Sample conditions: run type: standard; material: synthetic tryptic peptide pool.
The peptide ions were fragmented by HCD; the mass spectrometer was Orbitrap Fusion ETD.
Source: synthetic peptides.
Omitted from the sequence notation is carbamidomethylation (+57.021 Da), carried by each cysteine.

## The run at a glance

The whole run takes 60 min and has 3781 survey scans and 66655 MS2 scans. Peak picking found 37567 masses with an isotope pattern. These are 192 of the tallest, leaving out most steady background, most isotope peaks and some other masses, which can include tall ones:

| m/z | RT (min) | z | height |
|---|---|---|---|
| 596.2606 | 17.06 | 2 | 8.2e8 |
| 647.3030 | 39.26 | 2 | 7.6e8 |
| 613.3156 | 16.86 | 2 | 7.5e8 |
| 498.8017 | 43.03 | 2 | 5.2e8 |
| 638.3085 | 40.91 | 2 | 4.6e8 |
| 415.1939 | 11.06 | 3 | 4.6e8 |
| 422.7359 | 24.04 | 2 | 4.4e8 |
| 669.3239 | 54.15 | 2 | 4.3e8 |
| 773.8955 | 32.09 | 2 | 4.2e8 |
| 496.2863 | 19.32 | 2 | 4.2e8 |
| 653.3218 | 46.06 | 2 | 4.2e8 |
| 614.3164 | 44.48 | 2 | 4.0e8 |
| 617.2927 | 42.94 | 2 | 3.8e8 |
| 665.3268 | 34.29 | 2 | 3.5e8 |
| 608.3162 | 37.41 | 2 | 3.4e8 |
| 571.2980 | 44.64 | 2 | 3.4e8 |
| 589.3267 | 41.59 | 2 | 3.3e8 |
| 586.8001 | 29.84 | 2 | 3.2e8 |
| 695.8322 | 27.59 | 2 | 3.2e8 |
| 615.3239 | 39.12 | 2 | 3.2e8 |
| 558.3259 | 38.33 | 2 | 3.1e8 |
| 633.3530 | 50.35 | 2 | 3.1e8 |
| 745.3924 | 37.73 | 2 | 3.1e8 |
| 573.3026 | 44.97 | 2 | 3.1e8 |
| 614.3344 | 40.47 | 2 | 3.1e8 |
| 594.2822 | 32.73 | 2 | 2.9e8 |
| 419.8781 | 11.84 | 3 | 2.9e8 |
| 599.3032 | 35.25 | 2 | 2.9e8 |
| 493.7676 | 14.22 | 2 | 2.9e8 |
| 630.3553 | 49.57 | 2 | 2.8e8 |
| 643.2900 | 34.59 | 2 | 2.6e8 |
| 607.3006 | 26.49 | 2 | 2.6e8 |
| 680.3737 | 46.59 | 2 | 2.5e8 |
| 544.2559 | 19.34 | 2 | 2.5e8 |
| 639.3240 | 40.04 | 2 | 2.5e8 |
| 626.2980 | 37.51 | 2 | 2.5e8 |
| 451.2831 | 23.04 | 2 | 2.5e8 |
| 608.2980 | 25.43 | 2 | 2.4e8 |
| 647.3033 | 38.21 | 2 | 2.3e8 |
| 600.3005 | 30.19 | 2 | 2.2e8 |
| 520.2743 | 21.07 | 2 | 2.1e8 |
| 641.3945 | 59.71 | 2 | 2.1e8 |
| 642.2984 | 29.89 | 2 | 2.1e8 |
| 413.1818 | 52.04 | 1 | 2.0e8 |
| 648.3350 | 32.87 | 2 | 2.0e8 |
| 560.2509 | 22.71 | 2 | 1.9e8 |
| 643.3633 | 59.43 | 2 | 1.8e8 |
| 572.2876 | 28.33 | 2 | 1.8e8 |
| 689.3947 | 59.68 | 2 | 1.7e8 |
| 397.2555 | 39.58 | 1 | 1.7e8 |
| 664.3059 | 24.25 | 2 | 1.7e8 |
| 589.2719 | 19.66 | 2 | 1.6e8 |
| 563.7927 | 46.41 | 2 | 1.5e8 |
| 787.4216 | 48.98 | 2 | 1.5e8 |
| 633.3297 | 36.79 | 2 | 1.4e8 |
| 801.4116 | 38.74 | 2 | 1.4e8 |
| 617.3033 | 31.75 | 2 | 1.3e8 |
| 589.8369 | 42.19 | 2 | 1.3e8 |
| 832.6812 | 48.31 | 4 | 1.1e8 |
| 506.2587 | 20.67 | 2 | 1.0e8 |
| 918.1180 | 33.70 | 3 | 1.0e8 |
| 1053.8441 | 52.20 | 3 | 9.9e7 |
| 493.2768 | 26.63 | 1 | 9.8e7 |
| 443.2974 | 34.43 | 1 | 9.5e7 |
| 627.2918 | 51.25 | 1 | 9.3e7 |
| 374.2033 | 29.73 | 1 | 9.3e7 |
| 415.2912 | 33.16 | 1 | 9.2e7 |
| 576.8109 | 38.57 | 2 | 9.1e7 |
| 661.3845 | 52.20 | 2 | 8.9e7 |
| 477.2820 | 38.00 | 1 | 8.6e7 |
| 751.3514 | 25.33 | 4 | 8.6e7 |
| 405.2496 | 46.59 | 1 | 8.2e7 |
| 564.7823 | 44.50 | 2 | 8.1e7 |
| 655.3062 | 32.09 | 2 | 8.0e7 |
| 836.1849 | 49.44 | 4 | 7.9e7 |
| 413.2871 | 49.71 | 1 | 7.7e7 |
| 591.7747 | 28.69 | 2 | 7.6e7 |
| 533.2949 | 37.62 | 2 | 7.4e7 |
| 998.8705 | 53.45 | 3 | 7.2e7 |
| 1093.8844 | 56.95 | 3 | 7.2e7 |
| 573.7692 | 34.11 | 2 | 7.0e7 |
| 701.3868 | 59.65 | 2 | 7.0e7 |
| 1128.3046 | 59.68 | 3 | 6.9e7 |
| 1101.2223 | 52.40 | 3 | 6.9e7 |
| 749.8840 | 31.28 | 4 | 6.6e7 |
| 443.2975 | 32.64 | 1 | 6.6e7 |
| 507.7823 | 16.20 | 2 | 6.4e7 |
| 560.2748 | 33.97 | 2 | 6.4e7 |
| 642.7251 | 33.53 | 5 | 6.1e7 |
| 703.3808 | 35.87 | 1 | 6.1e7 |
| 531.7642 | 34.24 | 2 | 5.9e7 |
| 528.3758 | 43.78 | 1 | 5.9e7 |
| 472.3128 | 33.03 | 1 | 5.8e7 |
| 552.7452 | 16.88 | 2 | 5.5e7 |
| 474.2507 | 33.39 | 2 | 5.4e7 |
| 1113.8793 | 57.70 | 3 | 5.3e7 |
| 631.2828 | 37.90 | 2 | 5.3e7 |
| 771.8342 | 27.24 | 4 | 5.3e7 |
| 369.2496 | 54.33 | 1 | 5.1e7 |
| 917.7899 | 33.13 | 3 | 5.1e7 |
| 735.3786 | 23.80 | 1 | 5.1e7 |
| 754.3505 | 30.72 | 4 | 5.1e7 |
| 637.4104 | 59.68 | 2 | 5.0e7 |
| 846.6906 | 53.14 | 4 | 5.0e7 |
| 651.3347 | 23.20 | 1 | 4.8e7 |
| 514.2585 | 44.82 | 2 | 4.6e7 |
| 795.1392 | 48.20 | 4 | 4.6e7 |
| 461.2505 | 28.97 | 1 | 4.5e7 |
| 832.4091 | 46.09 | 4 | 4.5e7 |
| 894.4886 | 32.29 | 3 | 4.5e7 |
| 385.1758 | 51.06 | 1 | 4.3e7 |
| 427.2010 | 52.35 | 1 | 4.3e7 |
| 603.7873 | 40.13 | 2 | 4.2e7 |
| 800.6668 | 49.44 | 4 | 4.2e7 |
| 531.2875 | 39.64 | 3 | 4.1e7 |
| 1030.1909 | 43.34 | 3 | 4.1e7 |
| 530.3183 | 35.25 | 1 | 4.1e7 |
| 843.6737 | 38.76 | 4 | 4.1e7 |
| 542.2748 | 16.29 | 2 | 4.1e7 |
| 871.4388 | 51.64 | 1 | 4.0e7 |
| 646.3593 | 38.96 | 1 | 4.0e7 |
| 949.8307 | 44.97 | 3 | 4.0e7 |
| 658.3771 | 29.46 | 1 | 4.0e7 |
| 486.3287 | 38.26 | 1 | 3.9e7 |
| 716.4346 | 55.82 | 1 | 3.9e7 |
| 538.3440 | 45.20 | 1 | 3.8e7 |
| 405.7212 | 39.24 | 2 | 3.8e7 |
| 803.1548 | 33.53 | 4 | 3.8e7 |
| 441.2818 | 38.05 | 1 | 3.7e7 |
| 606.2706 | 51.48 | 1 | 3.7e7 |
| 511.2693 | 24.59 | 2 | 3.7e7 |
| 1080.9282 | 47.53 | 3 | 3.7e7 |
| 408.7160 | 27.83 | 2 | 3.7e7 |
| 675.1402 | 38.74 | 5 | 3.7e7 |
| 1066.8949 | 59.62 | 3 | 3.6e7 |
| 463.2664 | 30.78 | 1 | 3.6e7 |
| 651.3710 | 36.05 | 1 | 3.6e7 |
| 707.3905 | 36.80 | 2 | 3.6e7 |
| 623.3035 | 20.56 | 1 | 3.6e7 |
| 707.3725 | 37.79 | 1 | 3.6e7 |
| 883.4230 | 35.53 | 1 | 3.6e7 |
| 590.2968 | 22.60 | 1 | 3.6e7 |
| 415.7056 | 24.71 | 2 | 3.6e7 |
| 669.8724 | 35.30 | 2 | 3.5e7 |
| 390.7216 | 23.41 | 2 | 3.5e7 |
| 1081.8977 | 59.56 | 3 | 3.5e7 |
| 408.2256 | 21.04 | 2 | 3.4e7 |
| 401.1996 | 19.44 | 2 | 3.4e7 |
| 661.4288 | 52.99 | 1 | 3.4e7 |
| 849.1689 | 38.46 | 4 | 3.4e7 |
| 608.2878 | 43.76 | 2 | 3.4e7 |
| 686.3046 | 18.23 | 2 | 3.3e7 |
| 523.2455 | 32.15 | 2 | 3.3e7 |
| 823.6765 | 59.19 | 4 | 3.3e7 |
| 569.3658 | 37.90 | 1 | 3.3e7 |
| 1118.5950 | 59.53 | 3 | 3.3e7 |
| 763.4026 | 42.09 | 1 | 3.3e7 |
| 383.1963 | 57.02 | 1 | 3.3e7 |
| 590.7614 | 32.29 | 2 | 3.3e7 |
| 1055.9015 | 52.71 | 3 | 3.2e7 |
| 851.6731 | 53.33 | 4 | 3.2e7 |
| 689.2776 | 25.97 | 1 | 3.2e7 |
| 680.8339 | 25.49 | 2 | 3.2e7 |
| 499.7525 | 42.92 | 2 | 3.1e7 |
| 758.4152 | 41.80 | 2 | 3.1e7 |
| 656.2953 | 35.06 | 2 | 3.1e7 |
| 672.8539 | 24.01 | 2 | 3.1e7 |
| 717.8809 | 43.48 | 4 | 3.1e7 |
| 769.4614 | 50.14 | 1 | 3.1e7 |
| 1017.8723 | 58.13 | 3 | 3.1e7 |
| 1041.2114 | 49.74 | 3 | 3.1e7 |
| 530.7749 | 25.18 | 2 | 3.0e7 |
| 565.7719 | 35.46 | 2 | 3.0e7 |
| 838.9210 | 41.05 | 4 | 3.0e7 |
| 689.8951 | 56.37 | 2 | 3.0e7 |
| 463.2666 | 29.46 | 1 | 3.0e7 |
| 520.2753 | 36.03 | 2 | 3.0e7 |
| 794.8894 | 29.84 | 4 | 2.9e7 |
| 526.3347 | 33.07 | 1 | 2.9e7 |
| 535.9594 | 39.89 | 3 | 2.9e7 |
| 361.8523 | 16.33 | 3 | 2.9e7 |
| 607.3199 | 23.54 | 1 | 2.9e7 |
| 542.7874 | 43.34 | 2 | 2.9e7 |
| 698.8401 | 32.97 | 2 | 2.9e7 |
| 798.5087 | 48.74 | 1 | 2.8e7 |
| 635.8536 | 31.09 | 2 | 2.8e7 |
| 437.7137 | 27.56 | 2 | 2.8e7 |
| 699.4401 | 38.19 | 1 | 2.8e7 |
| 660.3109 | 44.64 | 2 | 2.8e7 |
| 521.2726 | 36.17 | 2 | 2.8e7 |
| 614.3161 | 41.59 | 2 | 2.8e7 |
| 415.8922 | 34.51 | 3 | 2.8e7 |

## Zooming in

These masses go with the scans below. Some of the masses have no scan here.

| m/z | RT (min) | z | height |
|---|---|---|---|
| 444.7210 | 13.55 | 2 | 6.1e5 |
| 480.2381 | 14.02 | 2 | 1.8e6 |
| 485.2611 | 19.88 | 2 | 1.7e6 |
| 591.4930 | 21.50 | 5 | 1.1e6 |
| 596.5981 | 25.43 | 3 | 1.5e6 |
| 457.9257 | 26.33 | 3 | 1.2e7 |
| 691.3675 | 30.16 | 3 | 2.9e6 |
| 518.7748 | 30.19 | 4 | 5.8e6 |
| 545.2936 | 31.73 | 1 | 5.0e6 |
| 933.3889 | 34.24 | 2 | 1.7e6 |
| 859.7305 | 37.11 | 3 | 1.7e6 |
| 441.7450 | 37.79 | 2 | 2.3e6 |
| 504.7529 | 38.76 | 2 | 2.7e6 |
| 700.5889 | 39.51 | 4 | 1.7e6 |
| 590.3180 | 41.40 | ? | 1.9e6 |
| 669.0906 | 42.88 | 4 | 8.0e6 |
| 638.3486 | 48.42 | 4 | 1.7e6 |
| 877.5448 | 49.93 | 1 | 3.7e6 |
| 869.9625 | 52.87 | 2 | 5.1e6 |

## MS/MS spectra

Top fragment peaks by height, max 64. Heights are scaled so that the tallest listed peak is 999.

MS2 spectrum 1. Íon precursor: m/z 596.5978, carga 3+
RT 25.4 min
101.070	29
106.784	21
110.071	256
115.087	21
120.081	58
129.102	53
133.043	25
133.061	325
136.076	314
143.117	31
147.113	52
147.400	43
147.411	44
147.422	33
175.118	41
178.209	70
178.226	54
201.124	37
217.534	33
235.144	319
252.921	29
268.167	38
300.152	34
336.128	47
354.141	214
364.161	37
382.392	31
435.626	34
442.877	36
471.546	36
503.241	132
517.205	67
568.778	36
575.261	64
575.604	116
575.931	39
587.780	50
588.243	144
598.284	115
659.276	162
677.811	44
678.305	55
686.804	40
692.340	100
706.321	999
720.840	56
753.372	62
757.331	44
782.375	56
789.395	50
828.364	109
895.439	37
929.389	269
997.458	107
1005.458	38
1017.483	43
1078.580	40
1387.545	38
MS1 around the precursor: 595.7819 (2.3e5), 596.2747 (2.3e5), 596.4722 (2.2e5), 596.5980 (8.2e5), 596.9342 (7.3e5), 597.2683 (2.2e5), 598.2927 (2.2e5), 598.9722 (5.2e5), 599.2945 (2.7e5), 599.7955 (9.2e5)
Matched peaks:
- b13++, 706.32
- y1, 133.06
- imm. Y, 136.08
- imm. H, 110.07
- b3, 354.14
- b6, 659.28
- b5, 588.24
- precursor-CH4SO+++ 13C, 575.60
- b15++, 828.36
- b4, 517.21
- precursor-CH4SO+++, 575.26
- b12++ 13C, 678.31
- b3-H2O, 336.13
- b12++, 677.81
- precursor-CH4SO+++ 13C2, 575.93
- imm. Q, 101.07
Rank 1: SEHYAAPQLHGYGPM(ox)N (0.99)

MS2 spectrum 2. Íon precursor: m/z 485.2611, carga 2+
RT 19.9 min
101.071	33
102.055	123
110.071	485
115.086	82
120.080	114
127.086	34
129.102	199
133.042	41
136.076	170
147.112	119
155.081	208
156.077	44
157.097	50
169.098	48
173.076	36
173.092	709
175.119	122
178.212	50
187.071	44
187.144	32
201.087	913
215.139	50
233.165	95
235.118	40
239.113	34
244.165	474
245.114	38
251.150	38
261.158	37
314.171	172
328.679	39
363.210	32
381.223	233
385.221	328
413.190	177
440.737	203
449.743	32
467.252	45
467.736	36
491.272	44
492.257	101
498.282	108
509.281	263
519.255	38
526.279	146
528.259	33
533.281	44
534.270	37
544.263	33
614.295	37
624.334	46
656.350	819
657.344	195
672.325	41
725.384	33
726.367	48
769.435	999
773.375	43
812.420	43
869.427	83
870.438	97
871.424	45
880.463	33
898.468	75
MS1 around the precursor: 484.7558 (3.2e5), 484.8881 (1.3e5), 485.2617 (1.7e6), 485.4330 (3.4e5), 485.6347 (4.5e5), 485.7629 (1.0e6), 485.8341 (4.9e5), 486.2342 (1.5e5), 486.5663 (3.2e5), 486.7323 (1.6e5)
Matched peaks:
- y6, 769.44
- b2, 201.09
- y5, 656.35
- a2, 173.09
- imm. H, 110.07
- y2, 244.17
- y6++, 385.22
- y4, 509.28
- y3, 381.22
- y7-H2O++, 440.74
- y1-H2O, 129.10
- y5 13C, 657.34
- internal-FQH, 413.19
- b3, 314.17
- internal-LFQH, 526.28
- imm. E, 102.06
- y1, 147.11
- imm. F, 120.08
- y4-NH3, 492.26
- internal-LF-CO, 233.17
- y7, 898.47
- y4-H2O, 491.27
- internal-HP, 235.12
- y5++, 328.68
- internal-LF, 261.16
- y7-H2O, 880.46
- imm. Q, 101.07
- y3-H2O, 363.21
- y7++, 449.74
Rank 1: AELFQHPK (0.99)

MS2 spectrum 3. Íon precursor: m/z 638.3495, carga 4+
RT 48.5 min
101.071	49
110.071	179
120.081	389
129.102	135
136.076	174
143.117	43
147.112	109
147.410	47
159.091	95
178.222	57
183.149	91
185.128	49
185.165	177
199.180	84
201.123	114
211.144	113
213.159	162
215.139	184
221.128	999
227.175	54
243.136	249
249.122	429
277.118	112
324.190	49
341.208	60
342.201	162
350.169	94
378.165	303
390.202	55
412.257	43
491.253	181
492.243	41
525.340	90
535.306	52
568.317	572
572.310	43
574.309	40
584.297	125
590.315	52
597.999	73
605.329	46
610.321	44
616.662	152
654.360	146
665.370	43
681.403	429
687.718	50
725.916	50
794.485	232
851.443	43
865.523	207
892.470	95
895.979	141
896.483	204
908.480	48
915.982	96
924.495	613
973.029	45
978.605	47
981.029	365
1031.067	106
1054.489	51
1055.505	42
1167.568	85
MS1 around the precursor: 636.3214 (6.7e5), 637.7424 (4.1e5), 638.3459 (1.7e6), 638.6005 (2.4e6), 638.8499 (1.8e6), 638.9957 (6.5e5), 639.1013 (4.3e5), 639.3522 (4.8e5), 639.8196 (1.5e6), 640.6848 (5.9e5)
Matched peaks:
- a2, 221.13
- y17++, 924.50
- y5, 568.32
- y6, 681.40
- b2, 249.12
- imm. F, 120.08
- y18++, 981.03
- b3, 378.17
- internal-EL, 243.14
- y7, 794.49
- y8, 865.52
- y16++ 13C, 896.48
- internal-TL, 215.14
- b4, 491.25
- imm. H, 110.07
- internal-LV-CO, 185.17
- imm. Y, 136.08
- internal-ELV, 342.20
- internal-LV, 213.16
- y17+++, 616.66
- y18+++, 654.36
- y16++, 895.98
- y1-H2O, 129.10
- internal-FE, 277.12
- y1, 147.11
- y17-NH3++, 915.98
- a3, 350.17
- internal-LL-CO, 199.18
- y6++, 341.21
- internal-FEL, 390.20
- internal-LL, 227.18
- b5, 590.32
- y13++, 725.92
- internal-ELV-H2O, 324.19
- internal-LA, 185.13
- imm. Q, 101.07
- y9, 978.61
- b5-H2O, 572.31
Rank 1: TFELVLGPDQHAYTLALLGNHLK (0.99)

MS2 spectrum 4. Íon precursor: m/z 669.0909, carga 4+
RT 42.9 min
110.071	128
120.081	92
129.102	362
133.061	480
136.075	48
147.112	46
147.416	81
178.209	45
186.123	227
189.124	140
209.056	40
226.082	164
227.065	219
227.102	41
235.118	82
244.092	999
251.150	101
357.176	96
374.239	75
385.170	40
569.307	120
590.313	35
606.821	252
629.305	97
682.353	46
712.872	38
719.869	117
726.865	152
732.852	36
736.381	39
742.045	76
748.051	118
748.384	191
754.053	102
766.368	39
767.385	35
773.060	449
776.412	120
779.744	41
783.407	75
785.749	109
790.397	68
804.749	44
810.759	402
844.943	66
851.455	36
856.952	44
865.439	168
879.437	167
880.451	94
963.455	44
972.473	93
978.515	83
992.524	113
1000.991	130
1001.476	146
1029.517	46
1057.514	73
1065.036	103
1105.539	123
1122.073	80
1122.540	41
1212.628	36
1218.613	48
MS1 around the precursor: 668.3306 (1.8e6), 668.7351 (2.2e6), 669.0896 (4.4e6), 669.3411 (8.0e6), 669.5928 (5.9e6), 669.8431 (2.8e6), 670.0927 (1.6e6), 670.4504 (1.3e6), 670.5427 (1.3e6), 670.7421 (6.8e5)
Matched peaks:
- b2, 244.09
- y21+++, 773.06
- y22+++, 810.76
- y11++, 606.82
- internal-GK, 186.12
- b2-NH3, 227.07
- y8, 865.44
- b2-H2O, 226.08
- y2, 189.12
- imm. H, 110.07
- y14++, 776.41
- y13++, 719.87
- y20+++, 754.05
- internal-HL, 251.15
- b3, 357.18
- imm. F, 120.08
- y9, 978.52
- internal-PH, 235.12
- y20-NH3++, 1122.07
- y4, 374.24
- y15++, 844.94
- internal-PE, 227.10
- b10, 1122.54
- y11, 1212.63
- y6, 590.31
Rank 1: DQLGSSFHLHLPEPHIFQSEGKIG (0.99)

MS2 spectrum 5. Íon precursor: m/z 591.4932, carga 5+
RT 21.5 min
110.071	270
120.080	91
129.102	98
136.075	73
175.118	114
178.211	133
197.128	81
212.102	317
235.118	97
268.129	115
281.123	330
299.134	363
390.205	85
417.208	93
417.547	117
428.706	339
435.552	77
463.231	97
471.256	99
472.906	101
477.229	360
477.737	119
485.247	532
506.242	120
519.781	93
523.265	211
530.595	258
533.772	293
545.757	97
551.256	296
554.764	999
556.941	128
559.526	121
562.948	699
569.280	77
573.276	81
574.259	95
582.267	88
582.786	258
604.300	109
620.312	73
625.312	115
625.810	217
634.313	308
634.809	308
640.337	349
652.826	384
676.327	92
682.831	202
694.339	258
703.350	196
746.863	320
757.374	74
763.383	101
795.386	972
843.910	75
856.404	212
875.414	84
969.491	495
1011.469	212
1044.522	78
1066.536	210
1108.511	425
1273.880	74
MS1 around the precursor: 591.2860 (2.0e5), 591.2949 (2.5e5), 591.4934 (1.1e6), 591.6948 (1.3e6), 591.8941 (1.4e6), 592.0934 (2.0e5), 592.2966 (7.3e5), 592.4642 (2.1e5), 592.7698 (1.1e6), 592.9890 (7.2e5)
Matched peaks:
- y10++, 554.76
- y15++, 795.39
- y16+++, 562.95
- b10++, 485.25
- b10, 969.49
- y10, 1108.51
- y12++, 652.83
- b4-H2O, 299.13
- y6, 640.34
- b9++, 428.71
- y14++, 746.86
- internal-PN, 212.10
- b13++ 13C, 634.81
- b13++, 634.31
- b6, 551.26
- b11++, 533.77
- imm. H, 110.07
- y15+++, 530.60
- y13-H2O++, 694.34
- b13-NH3++, 625.81
- b9, 856.40
- y9, 1011.47
- a6, 523.27
- b11, 1066.54
- b14++, 682.83
- y13++, 703.35
- y9++, 506.24
- b13-H2O++, 625.31
- y1, 175.12
- y11++, 604.30
- y15-CH4SO++, 763.38
- y10-H2O++, 545.76
- internal-HP, 235.12
- internal-PV, 197.13
- y10-CH4SO, 1044.52
- y12+++, 435.55
- y16++, 843.91
Rank 1: GSTAHPPHAIPNSPPSTPVPHSM(ox)PPSPSR (0.99)

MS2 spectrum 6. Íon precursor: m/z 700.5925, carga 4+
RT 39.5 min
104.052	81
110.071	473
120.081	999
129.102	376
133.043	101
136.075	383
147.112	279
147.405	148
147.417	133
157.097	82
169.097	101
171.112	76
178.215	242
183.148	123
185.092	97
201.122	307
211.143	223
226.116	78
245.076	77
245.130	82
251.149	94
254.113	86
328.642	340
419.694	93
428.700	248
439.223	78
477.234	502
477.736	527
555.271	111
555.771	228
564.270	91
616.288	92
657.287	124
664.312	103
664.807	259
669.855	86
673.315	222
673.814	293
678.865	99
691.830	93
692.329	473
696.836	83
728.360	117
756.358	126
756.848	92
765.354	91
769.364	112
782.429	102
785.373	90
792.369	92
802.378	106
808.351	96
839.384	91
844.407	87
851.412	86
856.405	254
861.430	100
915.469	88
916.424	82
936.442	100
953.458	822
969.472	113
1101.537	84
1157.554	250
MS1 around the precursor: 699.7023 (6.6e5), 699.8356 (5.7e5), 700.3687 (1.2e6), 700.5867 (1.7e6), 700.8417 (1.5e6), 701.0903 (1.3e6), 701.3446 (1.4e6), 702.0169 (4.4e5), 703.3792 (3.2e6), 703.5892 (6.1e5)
Matched peaks:
- imm. F, 120.08
- y8, 953.46
- y8++ 13C, 477.74
- y8++, 477.23
- imm. H, 110.07
- imm. Y, 136.08
- y1-H2O, 129.10
- b7++, 328.64
- internal-LS, 201.12
- b14++ 13C, 673.81
- y1, 147.11
- b9, 856.41
- y10, 1157.55
- b9++, 428.70
- b14++, 673.32
- b16-H2O++, 756.36
- b10, 969.47
- b8, 769.36
- b12-H2O++, 555.27
- b14-H2O++, 664.31
- internal-PA, 169.10
- y8-NH3, 936.44
- internal-SP, 185.09
- internal-HL, 251.15
- b9-H2O++, 419.69
- b16-H2O++ 13C, 756.85
- y7-NH3, 839.38
- b12++, 564.27
- b16++, 765.35
- y6, 785.37
- internal-SP-CO, 157.10
- internal-FP, 245.13
- imm. M, 104.05
- internal-IG, 171.11
Rank 1: PGGSYGHLSIGTMSPSLGFPAQMNHQK (0.90)

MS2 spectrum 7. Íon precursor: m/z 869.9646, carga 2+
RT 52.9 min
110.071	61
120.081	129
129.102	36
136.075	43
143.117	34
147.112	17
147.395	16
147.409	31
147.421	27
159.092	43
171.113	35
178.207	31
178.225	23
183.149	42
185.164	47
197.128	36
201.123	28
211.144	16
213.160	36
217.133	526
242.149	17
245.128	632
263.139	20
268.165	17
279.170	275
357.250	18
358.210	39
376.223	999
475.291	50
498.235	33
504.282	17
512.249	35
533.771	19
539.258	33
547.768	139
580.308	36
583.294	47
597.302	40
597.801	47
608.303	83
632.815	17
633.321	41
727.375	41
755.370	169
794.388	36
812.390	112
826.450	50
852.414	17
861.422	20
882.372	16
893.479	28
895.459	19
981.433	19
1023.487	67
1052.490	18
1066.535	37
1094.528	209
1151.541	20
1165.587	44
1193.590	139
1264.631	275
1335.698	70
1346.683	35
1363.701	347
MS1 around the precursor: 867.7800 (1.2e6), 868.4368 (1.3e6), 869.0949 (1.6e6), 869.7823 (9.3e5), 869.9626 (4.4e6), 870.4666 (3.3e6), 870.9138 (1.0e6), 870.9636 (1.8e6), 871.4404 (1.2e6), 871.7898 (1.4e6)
Matched peaks:
- y3, 376.22
- internal-PF, 245.13
- internal-PF-CO, 217.13
- b13, 1363.70
- b12, 1264.63
- y2, 279.17
- b10, 1094.53
- b6, 755.37
- b10++, 547.77
- b11, 1193.59
- imm. F, 120.08
- b7, 812.39
- b5, 608.30
- a13, 1335.70
- b9, 1023.49
- imm. H, 110.07
- y4, 475.29
- b11++ 13C, 597.80
- a2, 185.16
- a11, 1165.59
- a6, 727.38
- b11++, 597.30
- y3-H2O, 358.21
- a10, 1066.54
- b7-H2O, 794.39
- a5, 580.31
- b2, 213.16
- internal-VP, 197.13
- b9++, 512.25
- b13-NH3, 1346.68
- internal-AV, 171.11
- internal-AV-CO, 143.12
- b10-NH3++, 539.26
- internal-AVA, 242.15
- internal-AVP, 268.17
- b12++, 632.82
Rank 1: VIEEHFGPNAVAVPFL (0.99)

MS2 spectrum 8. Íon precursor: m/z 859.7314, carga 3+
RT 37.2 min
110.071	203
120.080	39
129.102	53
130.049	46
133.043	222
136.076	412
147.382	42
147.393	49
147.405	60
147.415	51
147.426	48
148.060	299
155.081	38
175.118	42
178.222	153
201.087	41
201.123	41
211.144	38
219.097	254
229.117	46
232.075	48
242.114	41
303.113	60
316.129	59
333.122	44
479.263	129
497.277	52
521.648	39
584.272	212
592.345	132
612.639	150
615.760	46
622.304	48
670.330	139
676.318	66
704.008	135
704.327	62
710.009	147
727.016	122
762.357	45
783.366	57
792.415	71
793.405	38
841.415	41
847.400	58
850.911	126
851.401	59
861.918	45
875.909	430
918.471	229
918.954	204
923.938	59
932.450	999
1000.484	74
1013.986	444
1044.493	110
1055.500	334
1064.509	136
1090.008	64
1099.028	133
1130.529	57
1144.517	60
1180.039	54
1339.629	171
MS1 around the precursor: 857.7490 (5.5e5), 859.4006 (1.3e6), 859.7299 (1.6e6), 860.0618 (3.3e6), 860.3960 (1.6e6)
Matched peaks:
- b17++, 932.45
- b18++, 1013.99
- b16++, 875.91
- imm. Y, 136.08
- b19-H2O++, 1055.50
- y1, 148.06
- y2, 219.10
- imm. C(cam), 133.04
- imm. H, 110.07
- b12, 1339.63
- b12++, 670.33
- b19++, 1064.51
- b5, 592.35
- b4, 479.26
- b9, 1044.49
- b7, 792.42
- b20++, 1144.52
- internal-CAA, 303.11
- b17-NH3++, 923.94
- b15++, 847.40
- b14++, 783.37
- b21++, 1180.04
- internal-CA, 232.08
- y1-H2O, 130.05
- b2, 229.12
- internal-TCA, 333.12
- a2, 201.12
- y2-H2O, 201.09
- b7 13C, 793.41
Rank 1: DILHLAEHDGTHPEQGLYTCAAE (0.99)

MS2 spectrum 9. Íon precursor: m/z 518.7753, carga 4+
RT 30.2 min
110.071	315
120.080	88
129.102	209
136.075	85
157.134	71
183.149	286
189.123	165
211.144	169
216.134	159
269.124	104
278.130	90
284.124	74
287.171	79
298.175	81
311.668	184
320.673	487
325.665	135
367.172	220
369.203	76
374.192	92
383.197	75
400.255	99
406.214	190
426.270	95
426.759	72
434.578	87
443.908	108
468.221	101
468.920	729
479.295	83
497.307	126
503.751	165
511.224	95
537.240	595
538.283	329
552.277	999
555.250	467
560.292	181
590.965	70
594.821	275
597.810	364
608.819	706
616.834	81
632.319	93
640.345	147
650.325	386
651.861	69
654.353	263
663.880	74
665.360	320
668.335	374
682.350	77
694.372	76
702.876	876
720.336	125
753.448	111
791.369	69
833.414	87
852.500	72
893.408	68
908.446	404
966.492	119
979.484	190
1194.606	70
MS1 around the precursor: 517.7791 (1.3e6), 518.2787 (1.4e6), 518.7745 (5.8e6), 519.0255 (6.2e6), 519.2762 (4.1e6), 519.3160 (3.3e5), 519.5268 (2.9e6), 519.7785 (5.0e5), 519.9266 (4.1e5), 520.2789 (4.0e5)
Matched peaks:
- y13++, 702.88
- y13+++, 468.92
- b5-H2O, 537.24
- b5, 555.25
- y8, 908.45
- b6-H2O, 650.33
- b6, 668.34
- y11++, 597.81
- imm. H, 110.07
- internal-LP-CO, 183.15
- y12++, 654.35
- b3, 367.17
- y9, 979.48
- internal-LP, 211.14
- y2, 189.12
- internal-SK, 216.13
- a6, 640.35
- b6-H2O++, 325.67
- internal-PLSKA, 497.31
- internal-PENEHL, 720.34
- b5-H2O++, 269.12
- b4, 468.22
- internal-LSKA, 400.26
- internal-PLSK, 426.27
- b7-H2O++, 374.19
- b5++, 278.13
- internal-SLP, 298.18
- internal-SKA, 287.17
- y6, 682.35
- y13-NH3++, 694.37
- b7++, 383.20
- b16+++, 590.97
- y11, 1194.61
Rank 1: TQHTSLPLSKAPENEHLLG (0.99)

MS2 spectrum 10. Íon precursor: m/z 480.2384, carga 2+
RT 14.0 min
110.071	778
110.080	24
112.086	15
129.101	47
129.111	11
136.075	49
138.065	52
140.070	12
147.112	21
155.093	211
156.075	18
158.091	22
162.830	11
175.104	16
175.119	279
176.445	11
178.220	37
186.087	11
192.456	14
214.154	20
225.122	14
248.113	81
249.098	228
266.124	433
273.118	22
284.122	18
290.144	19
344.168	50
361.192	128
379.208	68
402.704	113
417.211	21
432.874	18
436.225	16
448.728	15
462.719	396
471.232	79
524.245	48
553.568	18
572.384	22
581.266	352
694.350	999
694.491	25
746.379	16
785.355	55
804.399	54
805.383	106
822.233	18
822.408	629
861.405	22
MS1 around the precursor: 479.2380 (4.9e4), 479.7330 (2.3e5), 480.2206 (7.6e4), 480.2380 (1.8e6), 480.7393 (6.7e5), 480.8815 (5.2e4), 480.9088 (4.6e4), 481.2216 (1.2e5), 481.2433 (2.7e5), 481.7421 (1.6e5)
Matched peaks:
- y6, 694.35
- imm. H, 110.07
- y7, 822.41
- b2, 266.12
- y5, 581.27
- y1, 175.12
- b2-NH3, 249.10
- y7-H2O++, 402.70
- y7-NH3, 805.38
- b2-H2O, 248.11
- precursor-H2O++, 471.23
- b3, 379.21
- b7, 785.36
- y7-H2O, 804.40
- imm. Y, 136.08
- y4, 524.25
- y1-NH3, 158.09
- y2-NH3, 273.12
- y2, 290.14
- b4, 436.23
- imm. R-NH3, 112.09
- imm. R, 129.11
Rank 1: HQLGYADR (0.99)

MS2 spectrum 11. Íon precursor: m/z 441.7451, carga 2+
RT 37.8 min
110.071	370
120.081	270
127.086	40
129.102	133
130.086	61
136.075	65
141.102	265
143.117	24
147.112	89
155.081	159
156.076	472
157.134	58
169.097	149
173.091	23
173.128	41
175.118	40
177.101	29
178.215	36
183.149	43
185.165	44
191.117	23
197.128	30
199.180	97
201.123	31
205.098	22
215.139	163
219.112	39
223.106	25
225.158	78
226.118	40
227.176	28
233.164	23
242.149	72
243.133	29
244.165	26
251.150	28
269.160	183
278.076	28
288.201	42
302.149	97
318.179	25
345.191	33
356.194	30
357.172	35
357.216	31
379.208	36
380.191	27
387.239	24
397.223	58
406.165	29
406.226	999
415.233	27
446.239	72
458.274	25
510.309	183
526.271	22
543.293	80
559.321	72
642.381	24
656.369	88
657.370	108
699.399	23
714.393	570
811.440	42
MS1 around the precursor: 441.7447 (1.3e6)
Matched peaks:
- y7++, 406.23
- y6, 714.39
- y1, 156.08
- imm. H, 110.07
- imm. F, 120.08
- a2, 141.10
- y2, 269.16
- internal-PG, 155.08
- b2, 169.10
- y5, 657.37
- internal-PGF, 302.15
- internal-PGFLQL, 656.37
- internal-PGFLQ, 543.29
- internal-LQ, 242.15
- internal-GFLQ, 446.24
- y3, 397.22
- y7, 811.44
- internal-PG-CO, 127.09
- b3, 226.12
- y3-H2O, 379.21
- internal-GF-CO, 177.10
- y2-H2O, 251.15
- y3-NH3, 380.19
- internal-PGFL, 415.23
- internal-GFL, 318.18
- internal-GF, 205.10
Rank 1: APGFLQLH (0.99)

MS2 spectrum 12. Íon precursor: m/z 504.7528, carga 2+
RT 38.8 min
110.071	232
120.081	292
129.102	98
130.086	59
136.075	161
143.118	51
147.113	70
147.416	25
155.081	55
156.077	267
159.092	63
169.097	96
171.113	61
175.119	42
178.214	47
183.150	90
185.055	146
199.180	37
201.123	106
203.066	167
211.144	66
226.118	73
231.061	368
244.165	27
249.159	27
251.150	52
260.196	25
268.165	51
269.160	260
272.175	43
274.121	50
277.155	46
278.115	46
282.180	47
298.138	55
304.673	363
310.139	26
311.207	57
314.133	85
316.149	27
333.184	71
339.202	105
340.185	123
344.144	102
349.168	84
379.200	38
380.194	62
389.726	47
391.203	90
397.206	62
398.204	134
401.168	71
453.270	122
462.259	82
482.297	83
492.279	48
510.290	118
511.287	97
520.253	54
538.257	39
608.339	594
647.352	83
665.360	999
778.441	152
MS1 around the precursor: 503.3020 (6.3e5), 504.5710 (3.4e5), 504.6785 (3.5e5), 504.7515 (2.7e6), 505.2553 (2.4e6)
Matched peaks:
- y6, 665.36
- y5, 608.34
- b2, 231.06
- y5++, 304.67
- y1, 156.08
- y2, 269.16
- imm. H, 110.07
- a2, 203.07
- y7, 778.44
- y3, 398.20
- internal-PLE, 340.19
- internal-PLEL, 453.27
- b3, 344.14
- y4, 511.29
- internal-PL-CO, 183.15
- y6-H2O, 647.35
- y6++, 333.18
- b4, 401.17
- internal-PL, 211.14
- y3-H2O, 380.19
- internal-GPLE, 397.21
- internal-LG, 171.11
- internal-GP, 155.08
- y2-H2O, 251.15
- internal-LG-CO, 143.12
- internal-LGP, 268.17
- y7++, 389.73
- a3, 316.15
Rank 1: DDLGPLELH (0.99)

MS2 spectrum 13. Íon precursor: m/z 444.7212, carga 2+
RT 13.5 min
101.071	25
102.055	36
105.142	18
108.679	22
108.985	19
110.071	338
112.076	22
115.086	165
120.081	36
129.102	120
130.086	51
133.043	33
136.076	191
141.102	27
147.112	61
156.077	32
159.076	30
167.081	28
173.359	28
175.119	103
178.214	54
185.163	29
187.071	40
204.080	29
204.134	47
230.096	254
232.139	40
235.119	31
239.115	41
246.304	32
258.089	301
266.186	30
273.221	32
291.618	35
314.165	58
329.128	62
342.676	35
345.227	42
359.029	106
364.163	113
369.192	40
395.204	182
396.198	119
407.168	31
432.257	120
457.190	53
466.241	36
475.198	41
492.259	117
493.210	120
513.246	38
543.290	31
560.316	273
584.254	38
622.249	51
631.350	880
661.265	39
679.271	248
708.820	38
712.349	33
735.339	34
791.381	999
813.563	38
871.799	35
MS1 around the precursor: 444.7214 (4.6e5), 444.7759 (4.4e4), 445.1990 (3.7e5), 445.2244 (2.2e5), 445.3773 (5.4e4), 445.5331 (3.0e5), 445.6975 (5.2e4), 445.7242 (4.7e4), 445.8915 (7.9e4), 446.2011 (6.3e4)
Matched peaks:
- y7, 791.38
- y6, 631.35
- b2, 258.09
- y5, 560.32
- a2, 230.10
- y4, 432.26
- y7++, 396.20
- y1, 175.12
- b3, 329.13
- b4, 457.19
- y3, 345.23
- y2, 232.14
- imm. C(cam), 133.04
- y5-NH3, 543.29
- imm. Q, 101.07
Rank 1: PCAQSLGR (0.99)

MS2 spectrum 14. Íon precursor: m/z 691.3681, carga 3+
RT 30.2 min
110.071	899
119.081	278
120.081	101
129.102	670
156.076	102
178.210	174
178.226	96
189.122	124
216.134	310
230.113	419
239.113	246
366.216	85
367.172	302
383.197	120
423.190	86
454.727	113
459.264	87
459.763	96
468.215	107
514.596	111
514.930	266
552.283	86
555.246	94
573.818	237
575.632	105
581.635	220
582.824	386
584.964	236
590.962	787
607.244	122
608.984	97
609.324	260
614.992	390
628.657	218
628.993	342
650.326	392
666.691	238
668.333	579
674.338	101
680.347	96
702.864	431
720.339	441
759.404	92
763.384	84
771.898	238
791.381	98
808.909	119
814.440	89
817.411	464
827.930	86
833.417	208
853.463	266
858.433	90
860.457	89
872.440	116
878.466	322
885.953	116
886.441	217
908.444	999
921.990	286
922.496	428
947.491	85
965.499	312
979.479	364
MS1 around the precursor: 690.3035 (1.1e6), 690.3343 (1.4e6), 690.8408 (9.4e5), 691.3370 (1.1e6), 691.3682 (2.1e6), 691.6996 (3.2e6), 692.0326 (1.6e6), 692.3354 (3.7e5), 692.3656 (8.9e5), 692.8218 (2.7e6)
The same neutral mass as scan 9, at another charge and at about the same time. Shared peaks include scan 9's b4, b5, b6, b7++, y2, y8, y9 and y13++.
Matched peaks:
- y8, 908.44
- imm. H, 110.07
- b6, 668.33
- b15++, 817.41
- internal-PENEHL, 720.34
- y13++, 702.86
- y17++ 13C, 922.50
- b2, 230.11
- b6-H2O, 650.33
- y17+++, 614.99
- b11++, 582.82
- y9, 979.48
- b8, 878.47
- b9, 965.50
- internal-SK, 216.13
- b3, 367.17
- y17++, 921.99
- y16++, 853.46
- internal-HT, 239.11
- b11-H2O++, 573.82
- b16++ 13C, 886.44
- y2, 189.12
- internal-PENEH, 607.24
- b7++, 383.20
- b15-NH3++, 808.91
- b16++, 885.95
- y8++, 454.73
- b4, 468.22
- b5, 555.25
- y14++, 759.40
- b8-H2O, 860.46
- b9-H2O, 947.49
Rank 1: TQHTSLPLSKAPENEHLLG (0.90)

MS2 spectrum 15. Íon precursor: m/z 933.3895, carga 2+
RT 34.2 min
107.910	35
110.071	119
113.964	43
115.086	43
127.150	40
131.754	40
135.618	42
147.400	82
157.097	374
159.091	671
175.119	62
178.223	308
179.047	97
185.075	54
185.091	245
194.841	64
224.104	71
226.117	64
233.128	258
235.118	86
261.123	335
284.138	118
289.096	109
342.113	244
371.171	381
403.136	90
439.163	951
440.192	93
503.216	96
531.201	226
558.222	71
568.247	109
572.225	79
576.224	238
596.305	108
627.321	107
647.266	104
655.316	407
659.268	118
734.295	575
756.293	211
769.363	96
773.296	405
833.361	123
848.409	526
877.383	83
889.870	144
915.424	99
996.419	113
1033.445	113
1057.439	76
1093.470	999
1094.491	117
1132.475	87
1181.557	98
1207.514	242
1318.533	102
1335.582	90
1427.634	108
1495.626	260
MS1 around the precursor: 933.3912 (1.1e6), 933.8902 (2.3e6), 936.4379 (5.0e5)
Matched peaks:
- y9, 1093.47
- y3, 439.16
- imm. W, 159.09
- y6, 734.30
- internal-PYVSAH, 655.32
- b6, 773.30
- b3, 371.17
- a2, 157.10
- internal-PY, 261.12
- y12, 1495.63
- internal-PY-CO, 233.13
- b2, 185.09
- y2, 342.11
- y10, 1207.51
- y4, 576.22
- b4, 531.20
- b6-NH3, 756.29
- y14++, 889.87
- y7, 833.36
- imm. H, 110.07
- b5, 659.27
- internal-PW, 284.14
- y9 13C, 1094.49
- y8, 996.42
- internal-CQ, 289.10
- b12, 1427.63
- y5, 647.27
- y11-NH3, 1318.53
- y1, 179.05
- internal-QNPY, 503.22
- internal-CQN, 403.14
- y11, 1335.58
- b9, 1132.48
- internal-HP, 235.12
- internal-PWCQ, 572.23
Rank 1: SPWCQNPYVSAHPYC (0.99)

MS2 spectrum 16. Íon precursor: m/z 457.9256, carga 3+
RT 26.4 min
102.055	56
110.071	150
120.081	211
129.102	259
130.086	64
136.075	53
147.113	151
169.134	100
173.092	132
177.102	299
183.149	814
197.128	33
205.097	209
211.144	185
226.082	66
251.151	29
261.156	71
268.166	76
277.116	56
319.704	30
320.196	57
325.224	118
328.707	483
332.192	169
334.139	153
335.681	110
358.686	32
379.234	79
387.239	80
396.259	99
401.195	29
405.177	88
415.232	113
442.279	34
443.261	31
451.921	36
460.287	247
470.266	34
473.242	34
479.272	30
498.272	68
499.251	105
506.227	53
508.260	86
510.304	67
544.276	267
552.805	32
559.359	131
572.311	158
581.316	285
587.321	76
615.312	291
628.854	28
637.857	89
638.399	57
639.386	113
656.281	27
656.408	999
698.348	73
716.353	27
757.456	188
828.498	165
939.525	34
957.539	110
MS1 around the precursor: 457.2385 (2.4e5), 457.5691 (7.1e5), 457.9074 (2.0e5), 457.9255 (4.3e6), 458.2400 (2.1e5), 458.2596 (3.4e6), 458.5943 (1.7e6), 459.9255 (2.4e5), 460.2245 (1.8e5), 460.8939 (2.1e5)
Matched peaks:
- y6, 656.41
- a2, 183.15
- y6++, 328.71
- internal-GF-CO, 177.10
- b6, 615.31
- y11++, 581.32
- b5, 544.28
- y1-H2O, 129.10
- y4, 460.29
- imm. F, 120.08
- internal-GF, 205.10
- y7, 757.46
- b2, 211.14
- y3, 332.19
- y8, 828.50
- y11-H2O++, 572.31
- internal-GFE, 334.14
- y1, 147.11
- internal-AT, 173.09
- y5, 559.36
- internal-PVK, 325.22
- y6-NH3, 639.39
- b4, 415.23
- y9, 957.54
- internal-PV-CO, 169.13
- internal-PVKA, 396.26
- y12++, 637.86
- internal-GFEA, 405.18
- a4, 387.24
- y7++, 379.23
- b3, 268.17
- a6, 587.32
- b7-H2O, 698.35
- y2, 261.16
- internal-PVKAN, 510.30
- y1-NH3, 130.09
- y6-NH3++, 320.20
- internal-FE, 277.12
- imm. E, 102.06
- precursor-H2O+++, 451.92
- y9-H2O, 939.53
- y4-H2O, 442.28
- y9-H2O++, 470.27
- internal-PV, 197.13
- y10++, 552.81
- y4-NH3, 443.26
- y9++, 479.27
- y12-H2O++, 628.85
Rank 1: PIGFEATPVKANK (0.99)

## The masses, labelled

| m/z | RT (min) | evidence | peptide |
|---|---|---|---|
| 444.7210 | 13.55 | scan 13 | PCAQSLGR |
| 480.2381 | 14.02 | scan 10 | HQLGYADR |
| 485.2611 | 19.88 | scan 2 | AELFQHPK |
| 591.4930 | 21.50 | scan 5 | GSTAHPPHAIPNSPPSTPVPHSM(ox)PPSPSR |
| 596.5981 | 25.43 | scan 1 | SEHYAAPQLHGYGPM(ox)N |
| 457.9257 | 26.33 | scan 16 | PIGFEATPVKANK |
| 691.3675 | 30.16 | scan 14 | TQHTSLPLSKAPENEHLLG |
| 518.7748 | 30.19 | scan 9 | TQHTSLPLSKAPENEHLLG |
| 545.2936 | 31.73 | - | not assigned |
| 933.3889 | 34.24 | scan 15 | SPWCQNPYVSAHPYC |
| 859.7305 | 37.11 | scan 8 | DILHLAEHDGTHPEQGLYTCAAE |
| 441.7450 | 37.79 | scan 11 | APGFLQLH |
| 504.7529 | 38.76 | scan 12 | DDLGPLELH |
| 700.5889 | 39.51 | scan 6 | PGGSYGHLSIGTMSPSLGFPAQMNHQK |
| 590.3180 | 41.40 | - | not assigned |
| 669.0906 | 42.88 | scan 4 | DQLGSSFHLHLPEPHIFQSEGKIG |
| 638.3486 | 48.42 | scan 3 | TFELVLGPDQHAYTLALLGNHLK |
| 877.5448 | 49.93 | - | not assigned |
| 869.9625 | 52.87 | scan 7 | VIEEHFGPNAVAVPFL |